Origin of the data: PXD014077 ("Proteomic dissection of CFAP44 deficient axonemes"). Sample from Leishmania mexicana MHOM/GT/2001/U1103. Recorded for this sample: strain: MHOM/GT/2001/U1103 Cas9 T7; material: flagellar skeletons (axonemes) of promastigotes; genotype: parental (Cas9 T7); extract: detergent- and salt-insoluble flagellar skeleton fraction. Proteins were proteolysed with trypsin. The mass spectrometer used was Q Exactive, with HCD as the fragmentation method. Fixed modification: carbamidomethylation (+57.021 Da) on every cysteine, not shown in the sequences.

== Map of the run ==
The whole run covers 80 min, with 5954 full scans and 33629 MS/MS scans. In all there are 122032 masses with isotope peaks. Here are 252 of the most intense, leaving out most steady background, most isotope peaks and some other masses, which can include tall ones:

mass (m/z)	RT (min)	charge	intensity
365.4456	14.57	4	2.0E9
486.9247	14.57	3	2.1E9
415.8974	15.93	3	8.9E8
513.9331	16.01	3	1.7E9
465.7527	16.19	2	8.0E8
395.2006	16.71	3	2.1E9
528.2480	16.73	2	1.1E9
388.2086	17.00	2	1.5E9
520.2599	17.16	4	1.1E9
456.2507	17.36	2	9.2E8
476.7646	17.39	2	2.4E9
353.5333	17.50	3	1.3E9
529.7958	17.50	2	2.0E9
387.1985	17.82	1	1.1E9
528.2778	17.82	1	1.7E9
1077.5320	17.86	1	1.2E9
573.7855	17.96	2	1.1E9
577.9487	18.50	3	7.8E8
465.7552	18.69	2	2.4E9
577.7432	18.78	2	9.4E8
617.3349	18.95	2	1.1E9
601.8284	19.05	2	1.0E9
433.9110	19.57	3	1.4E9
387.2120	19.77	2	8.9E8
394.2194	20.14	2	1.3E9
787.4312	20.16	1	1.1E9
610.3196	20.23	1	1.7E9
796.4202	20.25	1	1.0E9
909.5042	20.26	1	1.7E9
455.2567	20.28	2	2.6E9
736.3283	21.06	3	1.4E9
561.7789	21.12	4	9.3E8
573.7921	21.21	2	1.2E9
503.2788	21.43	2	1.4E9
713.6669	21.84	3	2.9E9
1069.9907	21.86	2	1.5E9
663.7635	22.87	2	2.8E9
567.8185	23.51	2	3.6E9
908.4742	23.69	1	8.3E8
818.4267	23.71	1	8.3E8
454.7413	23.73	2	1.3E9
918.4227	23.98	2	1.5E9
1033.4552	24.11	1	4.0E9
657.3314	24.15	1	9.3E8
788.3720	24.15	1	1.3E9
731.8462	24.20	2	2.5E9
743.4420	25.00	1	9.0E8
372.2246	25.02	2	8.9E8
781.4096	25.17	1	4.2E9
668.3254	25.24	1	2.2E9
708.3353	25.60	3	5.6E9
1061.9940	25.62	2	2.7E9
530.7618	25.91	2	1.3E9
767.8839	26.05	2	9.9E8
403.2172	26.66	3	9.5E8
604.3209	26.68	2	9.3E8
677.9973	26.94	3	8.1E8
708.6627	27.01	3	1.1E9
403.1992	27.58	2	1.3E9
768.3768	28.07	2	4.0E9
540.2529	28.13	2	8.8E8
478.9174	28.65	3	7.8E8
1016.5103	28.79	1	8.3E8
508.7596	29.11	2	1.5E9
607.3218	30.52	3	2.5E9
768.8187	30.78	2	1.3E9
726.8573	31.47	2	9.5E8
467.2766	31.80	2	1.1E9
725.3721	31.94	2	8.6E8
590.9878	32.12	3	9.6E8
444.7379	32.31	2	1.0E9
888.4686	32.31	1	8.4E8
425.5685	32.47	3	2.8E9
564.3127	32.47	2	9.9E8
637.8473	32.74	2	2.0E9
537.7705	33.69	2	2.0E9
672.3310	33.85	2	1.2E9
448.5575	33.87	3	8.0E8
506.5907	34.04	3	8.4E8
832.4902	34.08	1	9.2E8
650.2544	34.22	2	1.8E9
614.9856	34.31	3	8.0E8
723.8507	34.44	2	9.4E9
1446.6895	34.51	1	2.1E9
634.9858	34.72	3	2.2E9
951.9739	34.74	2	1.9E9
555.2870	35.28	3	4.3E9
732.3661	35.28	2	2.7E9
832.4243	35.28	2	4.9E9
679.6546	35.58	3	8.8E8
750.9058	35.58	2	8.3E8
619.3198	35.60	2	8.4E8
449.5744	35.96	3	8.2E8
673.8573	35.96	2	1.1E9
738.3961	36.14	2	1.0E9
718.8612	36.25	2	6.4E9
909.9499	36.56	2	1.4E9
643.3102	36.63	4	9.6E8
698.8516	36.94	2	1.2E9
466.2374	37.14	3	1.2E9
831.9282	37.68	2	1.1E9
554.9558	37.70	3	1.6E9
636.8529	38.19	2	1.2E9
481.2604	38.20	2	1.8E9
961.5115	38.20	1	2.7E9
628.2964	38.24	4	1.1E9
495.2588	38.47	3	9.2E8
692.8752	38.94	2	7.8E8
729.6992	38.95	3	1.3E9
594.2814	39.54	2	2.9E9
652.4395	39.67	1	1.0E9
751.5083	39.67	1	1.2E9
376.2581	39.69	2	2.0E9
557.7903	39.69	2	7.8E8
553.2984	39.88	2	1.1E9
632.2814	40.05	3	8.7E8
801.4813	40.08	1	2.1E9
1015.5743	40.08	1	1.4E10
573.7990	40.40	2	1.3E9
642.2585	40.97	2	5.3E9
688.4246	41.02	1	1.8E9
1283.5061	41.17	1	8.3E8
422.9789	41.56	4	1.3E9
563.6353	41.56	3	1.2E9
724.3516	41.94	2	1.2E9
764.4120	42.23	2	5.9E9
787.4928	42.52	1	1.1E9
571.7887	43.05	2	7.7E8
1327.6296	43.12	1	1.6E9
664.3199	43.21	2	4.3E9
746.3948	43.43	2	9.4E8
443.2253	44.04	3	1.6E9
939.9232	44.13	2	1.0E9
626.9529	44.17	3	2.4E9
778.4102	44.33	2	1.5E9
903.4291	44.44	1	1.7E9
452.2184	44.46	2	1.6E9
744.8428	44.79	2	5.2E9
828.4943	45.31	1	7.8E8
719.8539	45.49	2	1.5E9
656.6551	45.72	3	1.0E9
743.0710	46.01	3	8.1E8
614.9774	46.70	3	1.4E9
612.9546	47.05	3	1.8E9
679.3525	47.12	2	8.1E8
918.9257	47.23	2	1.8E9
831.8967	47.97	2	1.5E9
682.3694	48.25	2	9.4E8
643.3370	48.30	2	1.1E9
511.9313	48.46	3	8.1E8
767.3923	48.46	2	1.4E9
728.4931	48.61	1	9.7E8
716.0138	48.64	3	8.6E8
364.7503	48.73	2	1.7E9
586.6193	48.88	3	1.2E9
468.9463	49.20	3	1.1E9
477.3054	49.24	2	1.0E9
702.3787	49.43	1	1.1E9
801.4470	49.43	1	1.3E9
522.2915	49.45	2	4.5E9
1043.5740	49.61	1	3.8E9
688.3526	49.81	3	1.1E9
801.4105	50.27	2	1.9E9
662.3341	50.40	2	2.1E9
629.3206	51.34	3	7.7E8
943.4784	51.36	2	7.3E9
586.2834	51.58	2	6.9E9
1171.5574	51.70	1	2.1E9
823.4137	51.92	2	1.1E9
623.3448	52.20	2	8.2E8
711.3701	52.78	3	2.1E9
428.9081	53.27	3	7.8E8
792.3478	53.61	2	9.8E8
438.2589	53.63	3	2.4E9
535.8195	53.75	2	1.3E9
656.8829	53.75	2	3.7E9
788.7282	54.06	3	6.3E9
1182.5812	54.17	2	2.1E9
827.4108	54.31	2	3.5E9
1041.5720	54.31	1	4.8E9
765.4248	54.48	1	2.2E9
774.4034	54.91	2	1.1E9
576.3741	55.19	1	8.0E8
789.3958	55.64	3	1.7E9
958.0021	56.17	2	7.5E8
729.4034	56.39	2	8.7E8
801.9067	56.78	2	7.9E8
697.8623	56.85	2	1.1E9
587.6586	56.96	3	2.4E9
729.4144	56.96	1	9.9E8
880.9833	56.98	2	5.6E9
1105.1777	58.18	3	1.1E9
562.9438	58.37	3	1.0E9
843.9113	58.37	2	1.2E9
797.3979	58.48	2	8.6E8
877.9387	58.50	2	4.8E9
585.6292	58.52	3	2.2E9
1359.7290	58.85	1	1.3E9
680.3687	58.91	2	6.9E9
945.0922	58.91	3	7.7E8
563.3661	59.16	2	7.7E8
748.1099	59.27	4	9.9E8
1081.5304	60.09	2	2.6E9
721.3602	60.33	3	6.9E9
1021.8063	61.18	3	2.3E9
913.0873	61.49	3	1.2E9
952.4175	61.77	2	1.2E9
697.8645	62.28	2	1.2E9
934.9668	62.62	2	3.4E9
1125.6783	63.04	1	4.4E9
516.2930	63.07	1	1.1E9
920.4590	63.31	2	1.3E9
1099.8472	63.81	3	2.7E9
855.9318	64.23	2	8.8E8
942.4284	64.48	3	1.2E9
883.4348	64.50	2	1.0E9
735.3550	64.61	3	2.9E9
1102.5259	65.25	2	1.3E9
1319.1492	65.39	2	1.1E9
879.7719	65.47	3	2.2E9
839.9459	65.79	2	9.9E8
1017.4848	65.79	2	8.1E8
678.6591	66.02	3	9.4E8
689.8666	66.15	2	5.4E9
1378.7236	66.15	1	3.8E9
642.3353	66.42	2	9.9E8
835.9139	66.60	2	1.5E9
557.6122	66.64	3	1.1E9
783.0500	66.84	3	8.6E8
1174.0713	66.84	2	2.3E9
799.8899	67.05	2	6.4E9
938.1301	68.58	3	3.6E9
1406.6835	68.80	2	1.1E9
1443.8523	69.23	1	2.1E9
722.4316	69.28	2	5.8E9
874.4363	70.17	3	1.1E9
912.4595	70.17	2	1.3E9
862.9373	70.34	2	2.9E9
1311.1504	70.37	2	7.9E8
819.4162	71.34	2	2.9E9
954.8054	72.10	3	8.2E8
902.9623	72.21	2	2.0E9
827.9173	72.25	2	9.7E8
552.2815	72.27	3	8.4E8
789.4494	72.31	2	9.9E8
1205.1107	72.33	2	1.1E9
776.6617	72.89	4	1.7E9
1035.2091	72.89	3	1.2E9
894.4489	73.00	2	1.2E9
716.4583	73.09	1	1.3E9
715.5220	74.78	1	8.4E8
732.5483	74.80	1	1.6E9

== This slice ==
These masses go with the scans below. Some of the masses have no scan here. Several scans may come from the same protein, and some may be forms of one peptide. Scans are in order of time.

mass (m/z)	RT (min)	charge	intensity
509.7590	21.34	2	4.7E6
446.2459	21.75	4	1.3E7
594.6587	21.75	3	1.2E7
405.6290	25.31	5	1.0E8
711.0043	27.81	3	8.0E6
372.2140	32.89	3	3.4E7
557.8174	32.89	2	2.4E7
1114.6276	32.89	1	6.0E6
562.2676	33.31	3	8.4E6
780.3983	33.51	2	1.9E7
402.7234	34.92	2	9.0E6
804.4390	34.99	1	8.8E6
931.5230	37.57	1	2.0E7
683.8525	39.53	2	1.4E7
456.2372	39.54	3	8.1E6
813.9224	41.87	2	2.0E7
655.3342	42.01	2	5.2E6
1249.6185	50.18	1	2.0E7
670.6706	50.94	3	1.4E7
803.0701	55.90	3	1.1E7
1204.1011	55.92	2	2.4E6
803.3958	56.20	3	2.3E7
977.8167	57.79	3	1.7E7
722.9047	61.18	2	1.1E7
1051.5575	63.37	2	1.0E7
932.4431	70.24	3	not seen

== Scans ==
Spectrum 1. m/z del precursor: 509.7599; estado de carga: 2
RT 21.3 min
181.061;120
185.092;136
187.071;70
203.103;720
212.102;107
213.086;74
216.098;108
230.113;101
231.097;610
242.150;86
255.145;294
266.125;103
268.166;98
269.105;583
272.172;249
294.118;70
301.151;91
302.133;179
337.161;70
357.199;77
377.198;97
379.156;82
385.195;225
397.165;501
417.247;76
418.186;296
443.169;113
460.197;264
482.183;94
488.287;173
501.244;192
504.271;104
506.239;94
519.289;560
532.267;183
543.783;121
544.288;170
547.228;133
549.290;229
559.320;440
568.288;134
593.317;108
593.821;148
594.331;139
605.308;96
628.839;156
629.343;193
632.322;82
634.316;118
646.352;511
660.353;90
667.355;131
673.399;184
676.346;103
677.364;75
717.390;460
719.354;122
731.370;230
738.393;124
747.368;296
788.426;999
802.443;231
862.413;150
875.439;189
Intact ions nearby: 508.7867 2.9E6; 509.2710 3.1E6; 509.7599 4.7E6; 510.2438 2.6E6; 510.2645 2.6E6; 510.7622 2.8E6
Peptide call: TEAASAALER - 0.99
Protein: Adenylate cyclase (LMXM_33_1230, E9B4U6)
Ion assignments: 203.103 a2, 212.102 internal AAS-H2O, 213.086 b2-H2O, 230.113 internal AAS, 231.097 b2, 301.151 internal AASA, 302.133 b3, 417.247 y3, 460.197 b5, 488.287 y4, 501.244 p-NH3++, 559.320 y5, 646.352 y6, 717.390 y7, 788.426 y8

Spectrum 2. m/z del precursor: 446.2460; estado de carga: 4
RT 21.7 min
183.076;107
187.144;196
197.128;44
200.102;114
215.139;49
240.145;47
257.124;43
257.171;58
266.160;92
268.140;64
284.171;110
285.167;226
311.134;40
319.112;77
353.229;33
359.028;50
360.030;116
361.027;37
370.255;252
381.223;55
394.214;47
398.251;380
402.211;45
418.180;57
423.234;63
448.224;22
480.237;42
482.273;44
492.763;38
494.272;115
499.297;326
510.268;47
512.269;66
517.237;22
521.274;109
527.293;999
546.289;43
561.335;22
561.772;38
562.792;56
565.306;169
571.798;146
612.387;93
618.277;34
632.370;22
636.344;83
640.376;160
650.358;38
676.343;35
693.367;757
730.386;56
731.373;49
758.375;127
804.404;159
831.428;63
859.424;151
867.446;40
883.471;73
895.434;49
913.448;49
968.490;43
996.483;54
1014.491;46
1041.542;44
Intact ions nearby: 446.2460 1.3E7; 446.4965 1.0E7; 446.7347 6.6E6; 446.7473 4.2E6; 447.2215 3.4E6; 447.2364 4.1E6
Peptide call: RQLEITGTSDRLQHK - 0.99
Protein: Asparagine synthetase a (LMXM_26_0830, E9AY61)
Ion assignments: 187.144 internal IT-CO, 197.128 internal IT-H2O, 215.139 internal IT, 257.171 a2, 266.160 y2-H2O, 268.140 b2-NH3, 284.171 y2, 285.167 b2, 370.255 a3, 381.223 b3-NH3, 398.251 b3, 492.763 y8++, 499.297 a4, 510.268 b4-NH3, 512.269 y9-H2O++, 521.274 y9++, 527.293 b4, 562.792 y10-H2O++, 571.798 y10++, 640.376 b5, 883.471 y7, 1041.542 y9

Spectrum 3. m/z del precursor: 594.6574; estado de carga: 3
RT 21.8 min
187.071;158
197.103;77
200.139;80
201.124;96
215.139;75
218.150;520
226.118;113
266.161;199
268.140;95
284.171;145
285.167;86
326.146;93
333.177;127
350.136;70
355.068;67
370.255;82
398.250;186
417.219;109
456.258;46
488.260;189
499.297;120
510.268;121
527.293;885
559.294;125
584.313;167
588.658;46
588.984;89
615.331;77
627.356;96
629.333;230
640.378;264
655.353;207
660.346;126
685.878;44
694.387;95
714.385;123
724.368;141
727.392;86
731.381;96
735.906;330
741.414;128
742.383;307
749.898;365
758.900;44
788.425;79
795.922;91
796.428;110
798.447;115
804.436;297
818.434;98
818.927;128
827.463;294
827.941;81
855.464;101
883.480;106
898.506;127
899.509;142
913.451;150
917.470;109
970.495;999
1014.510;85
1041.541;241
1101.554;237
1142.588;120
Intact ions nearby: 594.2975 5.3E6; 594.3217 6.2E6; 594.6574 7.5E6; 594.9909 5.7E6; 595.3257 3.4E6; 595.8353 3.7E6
Same neutral mass as scan 2, in a different charge state and at about the same time. The peaks in common include that scan's b2, b3, b4, b5, y2, y7 and y9.
Peptide call: RQLEITGTSDRLQHK - 0.99
Protein: Asparagine synthetase a (LMXM_26_0830, E9AY61)
Ion assignments: 266.161 y2-H2O, 268.140 b2-NH3, 284.171 y2, 285.167 b2, 370.255 a3, 398.250 b3, 499.297 a4, 510.268 b4-NH3, 527.293 b4, 588.658 p-H2O+++, 588.984 p-NH3+++, 629.333 b11++, 640.378 b5, 685.878 b12++, 741.414 b6, 749.898 b13++, 796.428 y6, 798.447 b7, 804.436 y14-H2O++, 818.434 b14++, 883.480 y7, 899.509 b8, 1041.541 y9, 1101.554 b10, 1142.588 y10
Further peaks fit a co-eluting peptide: GRELQASIDAK, charge 2, m/z 594.32; its peaks: 218.150 y2, 333.177 y3, 456.258 b4, 584.313 b5, 655.353 b6, 742.383 b7, 855.464 b8, 970.495 b9

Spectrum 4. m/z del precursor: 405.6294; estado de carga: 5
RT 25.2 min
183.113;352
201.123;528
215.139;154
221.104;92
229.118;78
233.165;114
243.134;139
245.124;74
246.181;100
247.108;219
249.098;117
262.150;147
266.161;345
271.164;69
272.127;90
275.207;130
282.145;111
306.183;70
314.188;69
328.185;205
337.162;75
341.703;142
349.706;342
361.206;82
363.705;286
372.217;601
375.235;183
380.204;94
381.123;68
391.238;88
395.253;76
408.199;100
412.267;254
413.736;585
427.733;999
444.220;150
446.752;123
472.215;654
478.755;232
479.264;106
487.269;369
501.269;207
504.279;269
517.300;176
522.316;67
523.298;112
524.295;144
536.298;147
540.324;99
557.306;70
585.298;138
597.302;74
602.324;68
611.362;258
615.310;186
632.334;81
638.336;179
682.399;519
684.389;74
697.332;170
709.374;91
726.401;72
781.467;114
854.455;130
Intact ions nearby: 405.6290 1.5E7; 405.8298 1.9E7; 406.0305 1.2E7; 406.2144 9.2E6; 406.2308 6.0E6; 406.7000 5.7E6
Peptide call: unknown

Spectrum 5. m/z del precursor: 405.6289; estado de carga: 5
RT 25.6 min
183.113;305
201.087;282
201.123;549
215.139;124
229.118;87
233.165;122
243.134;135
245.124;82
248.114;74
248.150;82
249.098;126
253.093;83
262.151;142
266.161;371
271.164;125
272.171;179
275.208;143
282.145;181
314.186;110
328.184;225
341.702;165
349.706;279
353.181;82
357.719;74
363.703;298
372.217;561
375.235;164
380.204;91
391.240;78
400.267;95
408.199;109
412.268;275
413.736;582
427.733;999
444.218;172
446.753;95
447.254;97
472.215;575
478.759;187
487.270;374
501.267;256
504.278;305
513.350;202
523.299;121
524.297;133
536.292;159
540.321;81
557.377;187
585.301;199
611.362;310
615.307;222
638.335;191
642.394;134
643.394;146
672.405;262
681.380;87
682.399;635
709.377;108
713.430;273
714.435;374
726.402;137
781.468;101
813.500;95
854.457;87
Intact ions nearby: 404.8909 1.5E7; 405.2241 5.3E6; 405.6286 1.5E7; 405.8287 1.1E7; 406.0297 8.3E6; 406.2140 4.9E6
Peptide call: none found

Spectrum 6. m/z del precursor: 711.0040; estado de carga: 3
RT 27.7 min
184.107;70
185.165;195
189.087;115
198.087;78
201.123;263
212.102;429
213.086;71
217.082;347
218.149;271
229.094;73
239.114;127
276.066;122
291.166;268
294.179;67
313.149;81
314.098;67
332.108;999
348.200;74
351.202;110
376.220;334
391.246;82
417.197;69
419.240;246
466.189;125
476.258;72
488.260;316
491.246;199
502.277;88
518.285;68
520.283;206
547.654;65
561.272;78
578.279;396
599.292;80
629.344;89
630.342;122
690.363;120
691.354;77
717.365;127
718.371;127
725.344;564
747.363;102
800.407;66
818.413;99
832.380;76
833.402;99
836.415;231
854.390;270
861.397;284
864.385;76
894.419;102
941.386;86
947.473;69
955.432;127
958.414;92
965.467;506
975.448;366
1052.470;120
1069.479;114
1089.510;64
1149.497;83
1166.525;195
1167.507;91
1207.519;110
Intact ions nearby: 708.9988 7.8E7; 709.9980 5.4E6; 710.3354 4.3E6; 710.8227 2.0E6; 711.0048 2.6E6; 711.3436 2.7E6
Peptide call: APLHTSTQEPNTEFSDSAAK - 0.99
Protein: Adenylate cyclase (LMXM_33_1230, E9B4U6)
Ion assignments: 184.107 internal PN-CO, 189.087 internal TS, 201.123 y2-NH3, 212.102 internal PN, 218.149 y2, 239.114 internal HT, 313.149 internal PNT, 348.200 internal PLH, 376.220 y4, 391.246 a4, 419.240 b4, 491.246 y5, 502.277 b5-H2O, 520.283 b5, 578.279 y6, 690.363 b7-H2O, 725.344 y7, 818.413 b8-H2O, 836.415 b8, 854.390 y8, 947.473 b9-H2O, 955.432 y9, 965.467 b9, 1052.470 y10-NH3, 1069.479 y10, 1149.497 y11-NH3, 1166.525 y11

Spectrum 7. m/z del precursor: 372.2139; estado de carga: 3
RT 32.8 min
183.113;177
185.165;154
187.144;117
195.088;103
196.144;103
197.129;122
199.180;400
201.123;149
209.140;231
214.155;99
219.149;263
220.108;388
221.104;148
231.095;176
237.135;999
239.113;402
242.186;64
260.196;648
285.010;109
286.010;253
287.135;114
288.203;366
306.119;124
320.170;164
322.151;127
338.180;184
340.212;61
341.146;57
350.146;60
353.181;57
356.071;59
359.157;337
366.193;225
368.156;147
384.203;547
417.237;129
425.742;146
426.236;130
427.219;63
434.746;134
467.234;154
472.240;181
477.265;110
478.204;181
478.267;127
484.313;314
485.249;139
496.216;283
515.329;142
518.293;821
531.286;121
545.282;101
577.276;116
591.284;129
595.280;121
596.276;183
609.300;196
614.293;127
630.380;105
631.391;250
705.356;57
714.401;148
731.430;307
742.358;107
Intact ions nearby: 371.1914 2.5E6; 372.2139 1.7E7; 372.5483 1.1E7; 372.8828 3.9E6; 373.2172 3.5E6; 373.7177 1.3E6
Peptide call: FVHTEQLLK - 0.99
Protein: Asparagine synthetase a (LMXM_26_0830, E9AY61)
Ion assignments: 187.144 y3++, 219.149 a2, 242.186 y2-H2O, 260.196 y2, 320.170 internal VHT-H2O, 338.180 internal VHT, 341.146 internal TEQ-H2O, 350.146 internal HTE-H2O, 359.157 internal TEQ, 366.193 b3-H2O, 368.156 internal HTE, 384.203 b3, 425.742 y7-H2O++, 426.236 y7-NH3++, 434.746 y7++, 467.234 b4-H2O, 472.240 internal TEQL, 484.313 y4-NH3, 485.249 b4, 496.216 internal HTEQ, 596.276 b5-H2O, 614.293 b5, 630.380 y5, 714.401 y6-NH3, 731.430 y6, 742.358 b6

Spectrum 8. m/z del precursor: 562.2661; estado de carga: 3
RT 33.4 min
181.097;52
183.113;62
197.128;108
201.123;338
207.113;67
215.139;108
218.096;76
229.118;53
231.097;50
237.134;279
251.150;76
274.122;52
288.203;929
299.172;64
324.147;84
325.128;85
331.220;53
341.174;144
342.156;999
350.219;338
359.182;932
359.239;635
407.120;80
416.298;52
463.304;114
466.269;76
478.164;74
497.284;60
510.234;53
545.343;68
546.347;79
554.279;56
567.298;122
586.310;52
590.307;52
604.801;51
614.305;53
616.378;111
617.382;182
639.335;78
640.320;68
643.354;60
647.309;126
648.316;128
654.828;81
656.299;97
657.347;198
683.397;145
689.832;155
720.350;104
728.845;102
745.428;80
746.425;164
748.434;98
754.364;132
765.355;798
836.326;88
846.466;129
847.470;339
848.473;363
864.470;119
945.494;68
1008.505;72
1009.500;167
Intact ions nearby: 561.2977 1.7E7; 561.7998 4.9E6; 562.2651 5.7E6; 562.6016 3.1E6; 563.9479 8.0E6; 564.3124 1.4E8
Peptide call: NMMESEDRFEIRK - 0.80; or DLYCSDTAVTVERR - 0.10
The evidence is split between these peptides.
Protein: Adenylate cyclase (LMXM_33_1230, E9B4U6), if the peptide is right
Ion assignments for the first candidate: 218.096 a2, 416.298 y3, 545.343 y4, 590.307 y9++, 654.828 y10++, 720.350 y11++

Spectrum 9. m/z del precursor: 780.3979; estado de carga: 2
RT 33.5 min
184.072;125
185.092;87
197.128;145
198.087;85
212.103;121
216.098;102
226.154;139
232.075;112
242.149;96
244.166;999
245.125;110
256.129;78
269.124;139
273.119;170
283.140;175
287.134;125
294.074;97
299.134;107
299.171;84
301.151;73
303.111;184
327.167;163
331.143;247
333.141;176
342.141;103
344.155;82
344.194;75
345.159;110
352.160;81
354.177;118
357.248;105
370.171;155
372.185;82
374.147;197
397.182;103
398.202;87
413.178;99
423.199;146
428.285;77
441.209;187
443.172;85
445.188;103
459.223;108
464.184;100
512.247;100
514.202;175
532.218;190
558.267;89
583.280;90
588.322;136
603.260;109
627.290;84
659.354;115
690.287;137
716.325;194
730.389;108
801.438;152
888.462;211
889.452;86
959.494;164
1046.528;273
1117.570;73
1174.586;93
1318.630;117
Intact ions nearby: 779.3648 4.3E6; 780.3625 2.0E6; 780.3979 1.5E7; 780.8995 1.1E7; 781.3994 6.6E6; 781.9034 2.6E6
Peptide call: AAVGSGASASAAACAIPK - 0.99
Protein: NUP-1 protein (LMXM_31_3850, E9B3G3)
Ion assignments: 198.087 internal SGA-H2O, 216.098 internal SGA, 226.154 y2-H2O, 242.149 b3, 244.166 y2, 273.119 internal GSGA, 287.134 internal GASA, 299.171 b4, 301.151 internal VGSG, 303.111 internal AAC, 345.159 internal CAI, 357.248 y3, 374.147 internal AAAC, 428.285 y4, 583.280 b8-H2O, 588.322 y5, 659.354 y6, 730.389 y7, 801.438 y8, 888.462 y9, 959.494 y10, 1046.528 y11, 1117.570 y12, 1174.586 y13, 1318.630 y15

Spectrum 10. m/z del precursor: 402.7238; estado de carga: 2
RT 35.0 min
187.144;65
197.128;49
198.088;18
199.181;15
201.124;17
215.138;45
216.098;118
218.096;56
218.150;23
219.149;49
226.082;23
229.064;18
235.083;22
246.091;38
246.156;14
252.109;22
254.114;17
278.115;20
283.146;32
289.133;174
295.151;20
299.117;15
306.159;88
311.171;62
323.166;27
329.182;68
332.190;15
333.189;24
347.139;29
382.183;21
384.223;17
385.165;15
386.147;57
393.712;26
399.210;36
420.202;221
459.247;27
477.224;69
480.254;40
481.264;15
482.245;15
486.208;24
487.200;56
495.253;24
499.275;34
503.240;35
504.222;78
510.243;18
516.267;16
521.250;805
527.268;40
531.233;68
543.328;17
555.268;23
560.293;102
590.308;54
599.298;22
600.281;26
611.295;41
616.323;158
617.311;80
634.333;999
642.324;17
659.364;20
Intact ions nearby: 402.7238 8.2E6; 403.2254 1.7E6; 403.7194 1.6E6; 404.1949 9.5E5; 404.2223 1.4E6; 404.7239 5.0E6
Peptide call: GILTNMR - 0.98
Protein: Asparagine synthetase a (LMXM_26_0830, E9AY61)
Ion assignments: 187.144 internal LT-CO, 197.128 internal LT-H2O, 198.088 internal TN-H2O, 215.138 internal LT, 216.098 internal TN, 218.096 internal NM-CO, 246.091 internal NM, 289.133 y2-NH3, 306.159 y2, 311.171 internal LTN-H2O, 329.182 internal LTN, 347.139 internal TNM, 393.712 p-H2O++, 420.202 y3, 503.240 y4-H2O, 504.222 y4-NH3, 521.250 y4, 616.323 y5-H2O, 617.311 y5-NH3, 634.333 y5

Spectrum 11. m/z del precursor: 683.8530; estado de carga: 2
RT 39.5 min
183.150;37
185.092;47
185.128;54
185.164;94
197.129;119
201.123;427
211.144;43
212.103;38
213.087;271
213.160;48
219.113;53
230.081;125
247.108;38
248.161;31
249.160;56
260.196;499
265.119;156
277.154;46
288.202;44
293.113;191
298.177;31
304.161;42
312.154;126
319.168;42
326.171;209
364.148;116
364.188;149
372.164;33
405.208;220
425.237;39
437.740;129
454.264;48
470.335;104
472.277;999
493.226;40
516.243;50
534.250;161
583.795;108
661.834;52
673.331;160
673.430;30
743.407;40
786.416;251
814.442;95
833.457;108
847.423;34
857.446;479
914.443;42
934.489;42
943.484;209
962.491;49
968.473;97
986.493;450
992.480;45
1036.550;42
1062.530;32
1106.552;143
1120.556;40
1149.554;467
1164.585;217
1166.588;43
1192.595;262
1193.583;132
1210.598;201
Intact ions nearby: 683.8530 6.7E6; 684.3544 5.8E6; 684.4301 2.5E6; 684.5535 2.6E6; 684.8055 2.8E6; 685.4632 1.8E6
Peptide call: SLYEALRETER - 0.99
Protein: Asparagine synthetase a (LMXM_26_0830, E9AY61)
Ion assignments: 185.128 internal AL, 201.123 b2, 249.160 internal LY-CO, 265.119 internal YE-CO, 277.154 internal LY, 293.113 internal YE, 304.161 y2, 364.148 internal YEA, 364.188 b3, 405.208 y3, 437.740 y7++, 493.226 b4, 516.243 y4-H2O, 534.250 y4, 583.795 y9++, 673.331 y5-NH3, 786.416 y6-NH3, 833.457 b7, 857.446 y7-NH3, 962.491 b8, 986.493 y8-NH3, 1149.554 y9-NH3, 1164.585 a10, 1166.588 y9, 1192.595 b10

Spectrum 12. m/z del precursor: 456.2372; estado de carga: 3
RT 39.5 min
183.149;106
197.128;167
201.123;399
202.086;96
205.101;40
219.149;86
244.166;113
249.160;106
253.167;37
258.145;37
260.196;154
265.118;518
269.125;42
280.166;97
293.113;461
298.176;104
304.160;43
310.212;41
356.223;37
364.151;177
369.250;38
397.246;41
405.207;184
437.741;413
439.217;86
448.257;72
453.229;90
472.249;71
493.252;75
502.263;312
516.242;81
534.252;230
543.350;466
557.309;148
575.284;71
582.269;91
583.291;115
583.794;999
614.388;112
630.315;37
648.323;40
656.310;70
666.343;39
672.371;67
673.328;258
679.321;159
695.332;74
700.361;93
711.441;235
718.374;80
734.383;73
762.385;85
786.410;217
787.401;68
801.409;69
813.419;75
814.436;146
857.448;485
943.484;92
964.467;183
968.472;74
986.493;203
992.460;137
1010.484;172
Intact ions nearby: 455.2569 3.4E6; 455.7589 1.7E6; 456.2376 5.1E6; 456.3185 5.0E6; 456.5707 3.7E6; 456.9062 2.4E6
The same neutral mass as scan 11, at another charge and at about the same time. The peaks in common include that scan's b2, y2, y3, y4, y7++ and y9++.
Peptide call: SLYEALRETER - 0.99
Protein: Asparagine synthetase a (LMXM_26_0830, E9AY61)
Ion assignments: 201.123 b2, 265.118 internal YE-CO, 293.113 internal YE, 304.160 y2, 364.151 internal YEA, 405.207 y3, 437.741 y7++, 493.252 y8-H2O++, 502.263 y8++, 516.242 y4-H2O, 534.252 y4, 575.284 y9-NH3++, 583.794 y9++, 673.328 y5-NH3, 786.410 y6-NH3, 857.448 y7-NH3, 986.493 y8-NH3

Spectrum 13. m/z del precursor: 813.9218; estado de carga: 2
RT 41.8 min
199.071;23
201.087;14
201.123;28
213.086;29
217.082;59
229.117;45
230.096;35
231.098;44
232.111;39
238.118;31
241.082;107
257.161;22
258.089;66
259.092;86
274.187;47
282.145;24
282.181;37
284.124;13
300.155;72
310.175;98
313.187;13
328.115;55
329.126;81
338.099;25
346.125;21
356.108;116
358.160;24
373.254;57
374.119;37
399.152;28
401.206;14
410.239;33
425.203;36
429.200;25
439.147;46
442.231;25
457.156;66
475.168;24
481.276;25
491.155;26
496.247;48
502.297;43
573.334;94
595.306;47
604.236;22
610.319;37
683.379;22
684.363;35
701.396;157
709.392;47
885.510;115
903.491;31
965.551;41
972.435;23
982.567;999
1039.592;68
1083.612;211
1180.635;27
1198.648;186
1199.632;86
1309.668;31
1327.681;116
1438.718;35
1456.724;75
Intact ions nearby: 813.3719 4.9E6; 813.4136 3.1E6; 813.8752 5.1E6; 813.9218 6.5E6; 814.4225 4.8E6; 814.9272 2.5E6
Peptide call: AVEEDTPALQAEVVR - 0.99
Protein: NUP-1 protein (LMXM_31_3850, E9B3G3)
Ion assignments: 199.071 internal DT-H2O, 201.087 internal AE, 201.123 internal VE-CO, 217.082 internal DT, 229.117 internal VE, 231.098 internal EE-CO, 241.082 internal EE-H2O, 257.161 y2-NH3, 259.092 internal EE, 274.187 y2, 282.145 b3-H2O, 282.181 internal PAL, 300.155 b3, 313.187 internal ALQ, 328.115 internal EDT-H2O, 346.125 internal EDT, 356.108 internal EED-H2O, 358.160 internal VEE, 373.254 y3, 374.119 internal EED, 410.239 internal PALQ, 429.200 b4, 442.231 internal LQAE, 475.168 internal EEDT, 481.276 internal PALQA, 502.297 y4, 573.334 y5, 610.319 internal PALQAE, 683.379 y6-H2O, 684.363 y6-NH3, 701.396 y6, 885.510 y8, 982.567 y9, 1083.612 y10, 1180.635 y11-H2O, 1198.648 y11, 1309.668 y12-H2O, 1327.681 y12, 1438.718 y13-H2O, 1456.724 y13

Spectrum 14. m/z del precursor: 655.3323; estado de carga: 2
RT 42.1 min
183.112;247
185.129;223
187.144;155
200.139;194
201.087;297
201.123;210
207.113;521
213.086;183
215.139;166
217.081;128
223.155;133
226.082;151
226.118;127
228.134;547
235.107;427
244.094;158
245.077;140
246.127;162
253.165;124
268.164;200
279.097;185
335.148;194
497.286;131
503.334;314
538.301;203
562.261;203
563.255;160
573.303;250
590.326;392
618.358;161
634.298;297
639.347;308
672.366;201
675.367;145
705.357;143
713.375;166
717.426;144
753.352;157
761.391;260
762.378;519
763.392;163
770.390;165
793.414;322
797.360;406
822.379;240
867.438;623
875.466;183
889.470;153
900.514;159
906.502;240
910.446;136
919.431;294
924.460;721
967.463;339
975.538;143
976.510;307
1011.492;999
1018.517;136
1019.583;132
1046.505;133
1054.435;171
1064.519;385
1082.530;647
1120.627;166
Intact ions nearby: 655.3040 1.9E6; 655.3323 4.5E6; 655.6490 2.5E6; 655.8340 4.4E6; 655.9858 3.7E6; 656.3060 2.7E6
Peptide call: AGVASGPMTSIYR - 0.99
Protein: Adenylate cyclase (LMXM_33_1230, E9B4U6)
Ion assignments: 200.139 a3, 228.134 b3, 538.301 y4, 639.347 y5, 770.390 y6, 867.438 y7, 924.460 y8, 1011.492 y9, 1064.519 y10-H2O, 1082.530 y10

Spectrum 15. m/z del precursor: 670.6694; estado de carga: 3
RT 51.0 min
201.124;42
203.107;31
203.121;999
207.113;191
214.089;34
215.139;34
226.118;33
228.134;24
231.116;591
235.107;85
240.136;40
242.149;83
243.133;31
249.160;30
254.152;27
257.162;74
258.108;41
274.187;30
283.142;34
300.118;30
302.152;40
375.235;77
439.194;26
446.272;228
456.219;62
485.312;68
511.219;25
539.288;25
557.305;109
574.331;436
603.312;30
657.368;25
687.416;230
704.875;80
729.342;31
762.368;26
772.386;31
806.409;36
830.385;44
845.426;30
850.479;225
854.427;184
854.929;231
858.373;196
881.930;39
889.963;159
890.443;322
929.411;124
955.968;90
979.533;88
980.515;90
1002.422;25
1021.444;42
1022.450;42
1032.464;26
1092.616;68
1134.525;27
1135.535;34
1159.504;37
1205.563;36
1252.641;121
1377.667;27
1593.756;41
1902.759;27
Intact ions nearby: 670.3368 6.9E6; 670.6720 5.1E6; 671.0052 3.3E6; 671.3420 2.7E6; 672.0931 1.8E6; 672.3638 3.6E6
Peptide call: VMAPSDRCLEYLQATVR picked at isotope +1 - 0.99
Protein: Asparagine synthetase a (LMXM_26_0830, E9AY61)
Ion assignments: 201.124 internal TV, 203.121 a2, 215.139 internal LE-CO, 231.116 b2, 242.149 internal LQ, 243.133 internal LE, 257.162 y2-NH3, 274.187 y2, 300.118 internal PSD, 302.152 b3, 375.235 y3, 446.272 y4, 456.219 internal PSDR, 557.305 y5-NH3, 574.331 y5, 687.416 y6, 704.875 y11++, 845.426 y14-H2O++, 850.479 y7, 854.427 y14++, 854.929 y14++ isotope, 1092.616 y9, 1252.641 y10, 1593.756 y13-NH3

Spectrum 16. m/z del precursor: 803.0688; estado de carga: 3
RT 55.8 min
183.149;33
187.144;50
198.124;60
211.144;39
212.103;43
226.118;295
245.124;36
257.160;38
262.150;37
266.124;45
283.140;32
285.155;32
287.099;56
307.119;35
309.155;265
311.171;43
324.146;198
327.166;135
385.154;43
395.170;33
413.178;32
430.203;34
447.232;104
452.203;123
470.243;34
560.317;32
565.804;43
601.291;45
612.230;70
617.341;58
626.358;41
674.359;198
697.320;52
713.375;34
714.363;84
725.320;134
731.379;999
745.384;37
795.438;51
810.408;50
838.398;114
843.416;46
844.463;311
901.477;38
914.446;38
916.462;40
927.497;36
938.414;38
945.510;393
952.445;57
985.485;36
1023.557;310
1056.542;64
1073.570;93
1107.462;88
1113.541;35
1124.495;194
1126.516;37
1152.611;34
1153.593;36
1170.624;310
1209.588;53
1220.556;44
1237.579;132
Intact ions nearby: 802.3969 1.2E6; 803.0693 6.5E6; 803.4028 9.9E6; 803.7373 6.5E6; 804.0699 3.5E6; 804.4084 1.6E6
Peptide call: WHQCLLNGDLPQTIGGGIGQSR - 0.99
Protein: Asparagine synthetase a (LMXM_26_0830, E9AY61)
Ion assignments: 183.149 internal LP-CO, 198.124 internal PQ-CO, 211.144 internal LP, 226.118 internal PQ, 245.124 y2-NH3, 262.150 y2, 266.124 internal HQ, 285.155 internal LNG, 287.099 internal NGD, 309.155 internal PQT-H2O, 324.146 b2, 327.166 internal PQT, 430.203 y4-NH3, 447.232 y4, 452.203 b3, 560.317 y5, 612.230 b4, 617.341 y6, 674.359 y7, 697.320 a5, 713.375 y8-H2O, 725.320 b5, 731.379 y8, 810.408 a6, 838.398 b6, 844.463 y9, 927.497 y10-H2O, 945.510 y10, 952.445 b7, 1056.542 y11-NH3, 1073.570 y11, 1107.462 b9-NH3, 1124.495 b9, 1152.611 y12-H2O, 1153.593 y12-NH3, 1170.624 y12, 1209.588 a10, 1220.556 b10-NH3, 1237.579 b10

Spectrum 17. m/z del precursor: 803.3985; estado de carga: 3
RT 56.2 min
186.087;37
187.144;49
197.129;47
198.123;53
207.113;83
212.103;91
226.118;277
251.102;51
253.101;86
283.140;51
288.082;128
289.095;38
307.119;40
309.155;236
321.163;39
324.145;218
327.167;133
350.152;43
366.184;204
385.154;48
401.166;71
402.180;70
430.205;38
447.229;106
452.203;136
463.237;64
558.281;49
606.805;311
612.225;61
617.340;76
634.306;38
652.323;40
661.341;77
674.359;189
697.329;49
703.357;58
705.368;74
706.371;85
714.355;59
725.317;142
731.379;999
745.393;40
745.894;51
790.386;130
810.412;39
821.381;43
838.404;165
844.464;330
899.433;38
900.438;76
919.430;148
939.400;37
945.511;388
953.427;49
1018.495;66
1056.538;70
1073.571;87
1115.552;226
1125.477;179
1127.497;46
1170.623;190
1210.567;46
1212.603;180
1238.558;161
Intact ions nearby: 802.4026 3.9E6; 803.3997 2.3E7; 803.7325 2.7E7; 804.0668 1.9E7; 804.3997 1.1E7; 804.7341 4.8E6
Compared with scan 16, this peptide measures about 0.99 Da heavier. Recurring here: scan 16's y4, y6, y7, y8, y9, y10, y11 and y12. Moved by the same mass: scan 16's b7 to 953.427, b9 to 1125.477, b10 to 1238.558.
Peptide call: WHQCLLN[Deamidated]GDLPQTIGGGIGQSR - 0.99
Protein: Asparagine synthetase a (LMXM_26_0830, E9AY61)
Ion assignments: 186.087 internal GQ, 198.123 internal PQ-CO, 226.118 internal PQ, 288.082 internal N[Deamidated]GD, 289.095 internal QC, 309.155 internal PQT-H2O, 324.145 b2, 327.167 internal PQT, 401.166 internal LN[Deamidated]GD, 402.180 internal QCL, 430.205 y4-NH3, 447.229 y4, 452.203 b3, 617.340 y6, 674.359 y7, 714.355 y8-NH3, 725.317 b5, 731.379 y8, 810.412 a6, 821.381 b6-NH3, 838.404 b6, 844.464 y9, 945.511 y10, 953.427 b7, 1056.538 y11-NH3, 1073.571 y11, 1125.477 b9, 1170.623 y12, 1210.567 a10, 1238.558 b10

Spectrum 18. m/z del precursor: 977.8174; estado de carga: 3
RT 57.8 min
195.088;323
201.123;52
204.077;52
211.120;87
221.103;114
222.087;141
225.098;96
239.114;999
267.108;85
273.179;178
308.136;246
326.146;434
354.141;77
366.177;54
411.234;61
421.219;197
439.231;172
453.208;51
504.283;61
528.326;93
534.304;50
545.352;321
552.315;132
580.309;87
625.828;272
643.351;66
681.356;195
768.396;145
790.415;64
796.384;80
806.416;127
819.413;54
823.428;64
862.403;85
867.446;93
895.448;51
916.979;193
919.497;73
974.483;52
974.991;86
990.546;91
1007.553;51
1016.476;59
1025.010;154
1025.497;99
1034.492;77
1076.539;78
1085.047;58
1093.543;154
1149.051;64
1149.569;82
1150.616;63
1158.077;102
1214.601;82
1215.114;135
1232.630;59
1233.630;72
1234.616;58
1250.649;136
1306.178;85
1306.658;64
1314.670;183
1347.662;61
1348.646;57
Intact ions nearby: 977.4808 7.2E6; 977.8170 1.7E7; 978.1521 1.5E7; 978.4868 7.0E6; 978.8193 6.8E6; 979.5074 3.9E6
Peptide call: DVSFVFHFVSNVTYPLGDIEELVM[Oxidation]R picked at isotope +2 - 0.25; or SHSAATSADTAVSSARPRTSPSCTTRLR - 0.20; or DVSFVFHFVSN[Deamidated]VTYPLGDIEELVM[Oxidation]R picked at isotope +1 - 0.20; or something unlisted - 0.35
Protein: Adenylate cyclase (LMXM_33_1230, E9B4U6), if the peptide is right
Ion assignments for the first candidate: 421.219 y3, 534.304 y4, 1232.630 y21-NH3++, 1314.670 y22++

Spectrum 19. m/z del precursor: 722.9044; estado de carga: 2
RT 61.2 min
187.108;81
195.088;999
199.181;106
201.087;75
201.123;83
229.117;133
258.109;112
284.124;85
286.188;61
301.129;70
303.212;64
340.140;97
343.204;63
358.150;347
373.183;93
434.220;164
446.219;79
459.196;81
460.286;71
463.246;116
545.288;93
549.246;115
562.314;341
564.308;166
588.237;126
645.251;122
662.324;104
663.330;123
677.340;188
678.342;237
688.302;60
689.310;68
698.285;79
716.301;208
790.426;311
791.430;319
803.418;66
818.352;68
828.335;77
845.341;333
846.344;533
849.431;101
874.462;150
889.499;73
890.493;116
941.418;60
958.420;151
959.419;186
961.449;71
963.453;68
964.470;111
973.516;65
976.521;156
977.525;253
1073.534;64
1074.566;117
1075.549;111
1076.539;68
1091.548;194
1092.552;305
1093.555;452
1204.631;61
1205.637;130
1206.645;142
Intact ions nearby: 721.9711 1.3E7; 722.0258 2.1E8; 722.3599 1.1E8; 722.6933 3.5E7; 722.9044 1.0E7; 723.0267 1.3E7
Peptide call: AVSLTVADIDTLAR - 0.90
Protein: NUP-1 protein (LMXM_31_3850, E9B3G3)
Ion assignments: 460.286 y4, 803.418 y7, 874.462 y8, 973.516 y9, 1074.566 y10
Further peaks fit a co-eluting peptide: GHYTEGAELIDSVLDVCRK, charge 3, m/z 721.36; its peaks: 195.088 b2, 303.212 y2, 358.150 b3, 459.196 b4, 588.237 b5, 958.420 b9, 976.521 y8, 1091.548 y9, 1204.631 y10

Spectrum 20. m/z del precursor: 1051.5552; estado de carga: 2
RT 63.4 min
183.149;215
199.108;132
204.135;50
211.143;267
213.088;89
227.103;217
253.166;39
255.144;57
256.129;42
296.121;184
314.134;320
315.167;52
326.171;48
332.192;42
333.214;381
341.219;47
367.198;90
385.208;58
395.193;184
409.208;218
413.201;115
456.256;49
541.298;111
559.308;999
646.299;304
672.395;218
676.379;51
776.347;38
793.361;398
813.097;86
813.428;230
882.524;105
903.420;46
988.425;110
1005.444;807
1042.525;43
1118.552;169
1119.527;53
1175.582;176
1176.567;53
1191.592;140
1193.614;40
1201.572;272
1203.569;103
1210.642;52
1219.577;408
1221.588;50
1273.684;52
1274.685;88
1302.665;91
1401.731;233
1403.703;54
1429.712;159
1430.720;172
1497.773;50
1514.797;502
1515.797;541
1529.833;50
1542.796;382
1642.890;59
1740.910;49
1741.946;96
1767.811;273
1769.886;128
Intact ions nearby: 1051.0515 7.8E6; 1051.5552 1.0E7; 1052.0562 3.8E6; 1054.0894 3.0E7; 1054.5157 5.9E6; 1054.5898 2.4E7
Peptide call: RVCTEFPDITPILPESVK picked at isotope +1 - 0.90
Protein: Asparagine synthetase a (LMXM_26_0830, E9AY61)
Ion assignments: 183.149 internal PI-CO, 199.108 internal TP, 211.143 internal PI, 213.088 internal PD, 227.103 internal PE, 296.121 internal PES-H2O, 314.134 internal PES, 326.171 internal PDI, 333.214 y3, 413.201 internal PESV, 541.298 y5-H2O, 559.308 y5, 646.299 b5, 672.395 y6, 776.347 b6-NH3, 793.361 b6, 882.524 y8, 988.425 b8-NH3, 1005.444 b8, 1042.525 p-NH3++, 1201.572 b10-H2O, 1219.577 b10, 1429.712 b12, 1430.720 b12 isotope, 1514.797 a13, 1515.797 a13 isotope, 1542.796 b13

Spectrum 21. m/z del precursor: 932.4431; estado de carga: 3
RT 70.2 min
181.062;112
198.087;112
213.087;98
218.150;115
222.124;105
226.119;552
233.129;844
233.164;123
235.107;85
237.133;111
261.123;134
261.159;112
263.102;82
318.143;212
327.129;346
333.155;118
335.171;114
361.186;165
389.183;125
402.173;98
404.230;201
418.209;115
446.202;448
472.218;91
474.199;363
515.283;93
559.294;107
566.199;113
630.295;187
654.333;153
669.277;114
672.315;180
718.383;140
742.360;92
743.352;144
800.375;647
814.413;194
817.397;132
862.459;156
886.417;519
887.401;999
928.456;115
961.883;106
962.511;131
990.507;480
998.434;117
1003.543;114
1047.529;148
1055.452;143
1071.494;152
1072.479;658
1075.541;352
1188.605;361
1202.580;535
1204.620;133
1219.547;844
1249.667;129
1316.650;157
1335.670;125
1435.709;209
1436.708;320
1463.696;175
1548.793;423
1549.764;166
Peptide call: none found

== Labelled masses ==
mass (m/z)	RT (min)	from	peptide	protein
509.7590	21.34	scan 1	TEAASAALER	Adenylate cyclase (E9B4U6)
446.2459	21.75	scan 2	RQLEITGTSDRLQHK	Asparagine synthetase a (E9AY61)
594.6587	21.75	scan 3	RQLEITGTSDRLQHK	Asparagine synthetase a (E9AY61)
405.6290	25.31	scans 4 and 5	unassigned	-
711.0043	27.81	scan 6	APLHTSTQEPNTEFSDSAAK	Adenylate cyclase (E9B4U6)
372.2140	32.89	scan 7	FVHTEQLLK	Asparagine synthetase a (E9AY61)
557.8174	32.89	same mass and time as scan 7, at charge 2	FVHTEQLLK	Asparagine synthetase a (E9AY61)
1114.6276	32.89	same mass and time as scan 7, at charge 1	FVHTEQLLK	Asparagine synthetase a (E9AY61)
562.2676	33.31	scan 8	NMMESEDRFEIRK (uncertain)	Adenylate cyclase (E9B4U6), if the peptide is right
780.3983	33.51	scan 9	AAVGSGASASAAACAIPK	NUP-1 protein (E9B3G3)
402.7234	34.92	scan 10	GILTNMR	Asparagine synthetase a (E9AY61)
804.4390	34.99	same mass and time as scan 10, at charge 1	GILTNMR	Asparagine synthetase a (E9AY61)
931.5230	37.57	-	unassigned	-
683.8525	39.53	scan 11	SLYEALRETER	Asparagine synthetase a (E9AY61)
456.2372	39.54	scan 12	SLYEALRETER	Asparagine synthetase a (E9AY61)
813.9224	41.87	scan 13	AVEEDTPALQAEVVR	NUP-1 protein (E9B3G3)
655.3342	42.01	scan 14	AGVASGPMTSIYR	Adenylate cyclase (E9B4U6)
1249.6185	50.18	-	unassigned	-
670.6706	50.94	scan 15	VMAPSDRCLEYLQATVR picked at isotope +1	Asparagine synthetase a (E9AY61)
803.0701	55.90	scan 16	WHQCLLNGDLPQTIGGGIGQSR	Asparagine synthetase a (E9AY61)
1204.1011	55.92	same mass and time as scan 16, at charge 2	WHQCLLNGDLPQTIGGGIGQSR	Asparagine synthetase a (E9AY61)
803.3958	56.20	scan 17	WHQCLLN[Deamidated]GDLPQTIGGGIGQSR	Asparagine synthetase a (E9AY61)
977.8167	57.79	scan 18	DVSFVFHFVSNVTYPLGDIEELVM[Oxidation]R picked at isotope +2 (only a guess)	Adenylate cyclase (E9B4U6), if the peptide is right
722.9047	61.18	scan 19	AVSLTVADIDTLAR	NUP-1 protein (E9B3G3)
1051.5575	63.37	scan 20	RVCTEFPDITPILPESVK picked at isotope +1	Asparagine synthetase a (E9AY61)
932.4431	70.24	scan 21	unassigned	-

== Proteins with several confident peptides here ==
- Scans 1, 6 and 14: 3 peptides of Adenylate cyclase (LMXM_33_1230, E9B4U6). These scans cover residues 487-506, 527-536 and 660-672 of its 1590 residues. Scans 8 and 18 may belong here too.
- Scans 2, 3, 7, 10, 11, 12, 15, 16, 17 and 20: 7 peptides of Asparagine synthetase a (LMXM_26_0830, E9AY61). These scans cover residues 94-100, 124-178 and 287-323 of its 353 residues.
- Scans 9, 13 and 19: 3 peptides of NUP-1 protein (LMXM_31_3850, E9B3G3). These scans cover residues 3-34 and 169-183 of its 291 residues.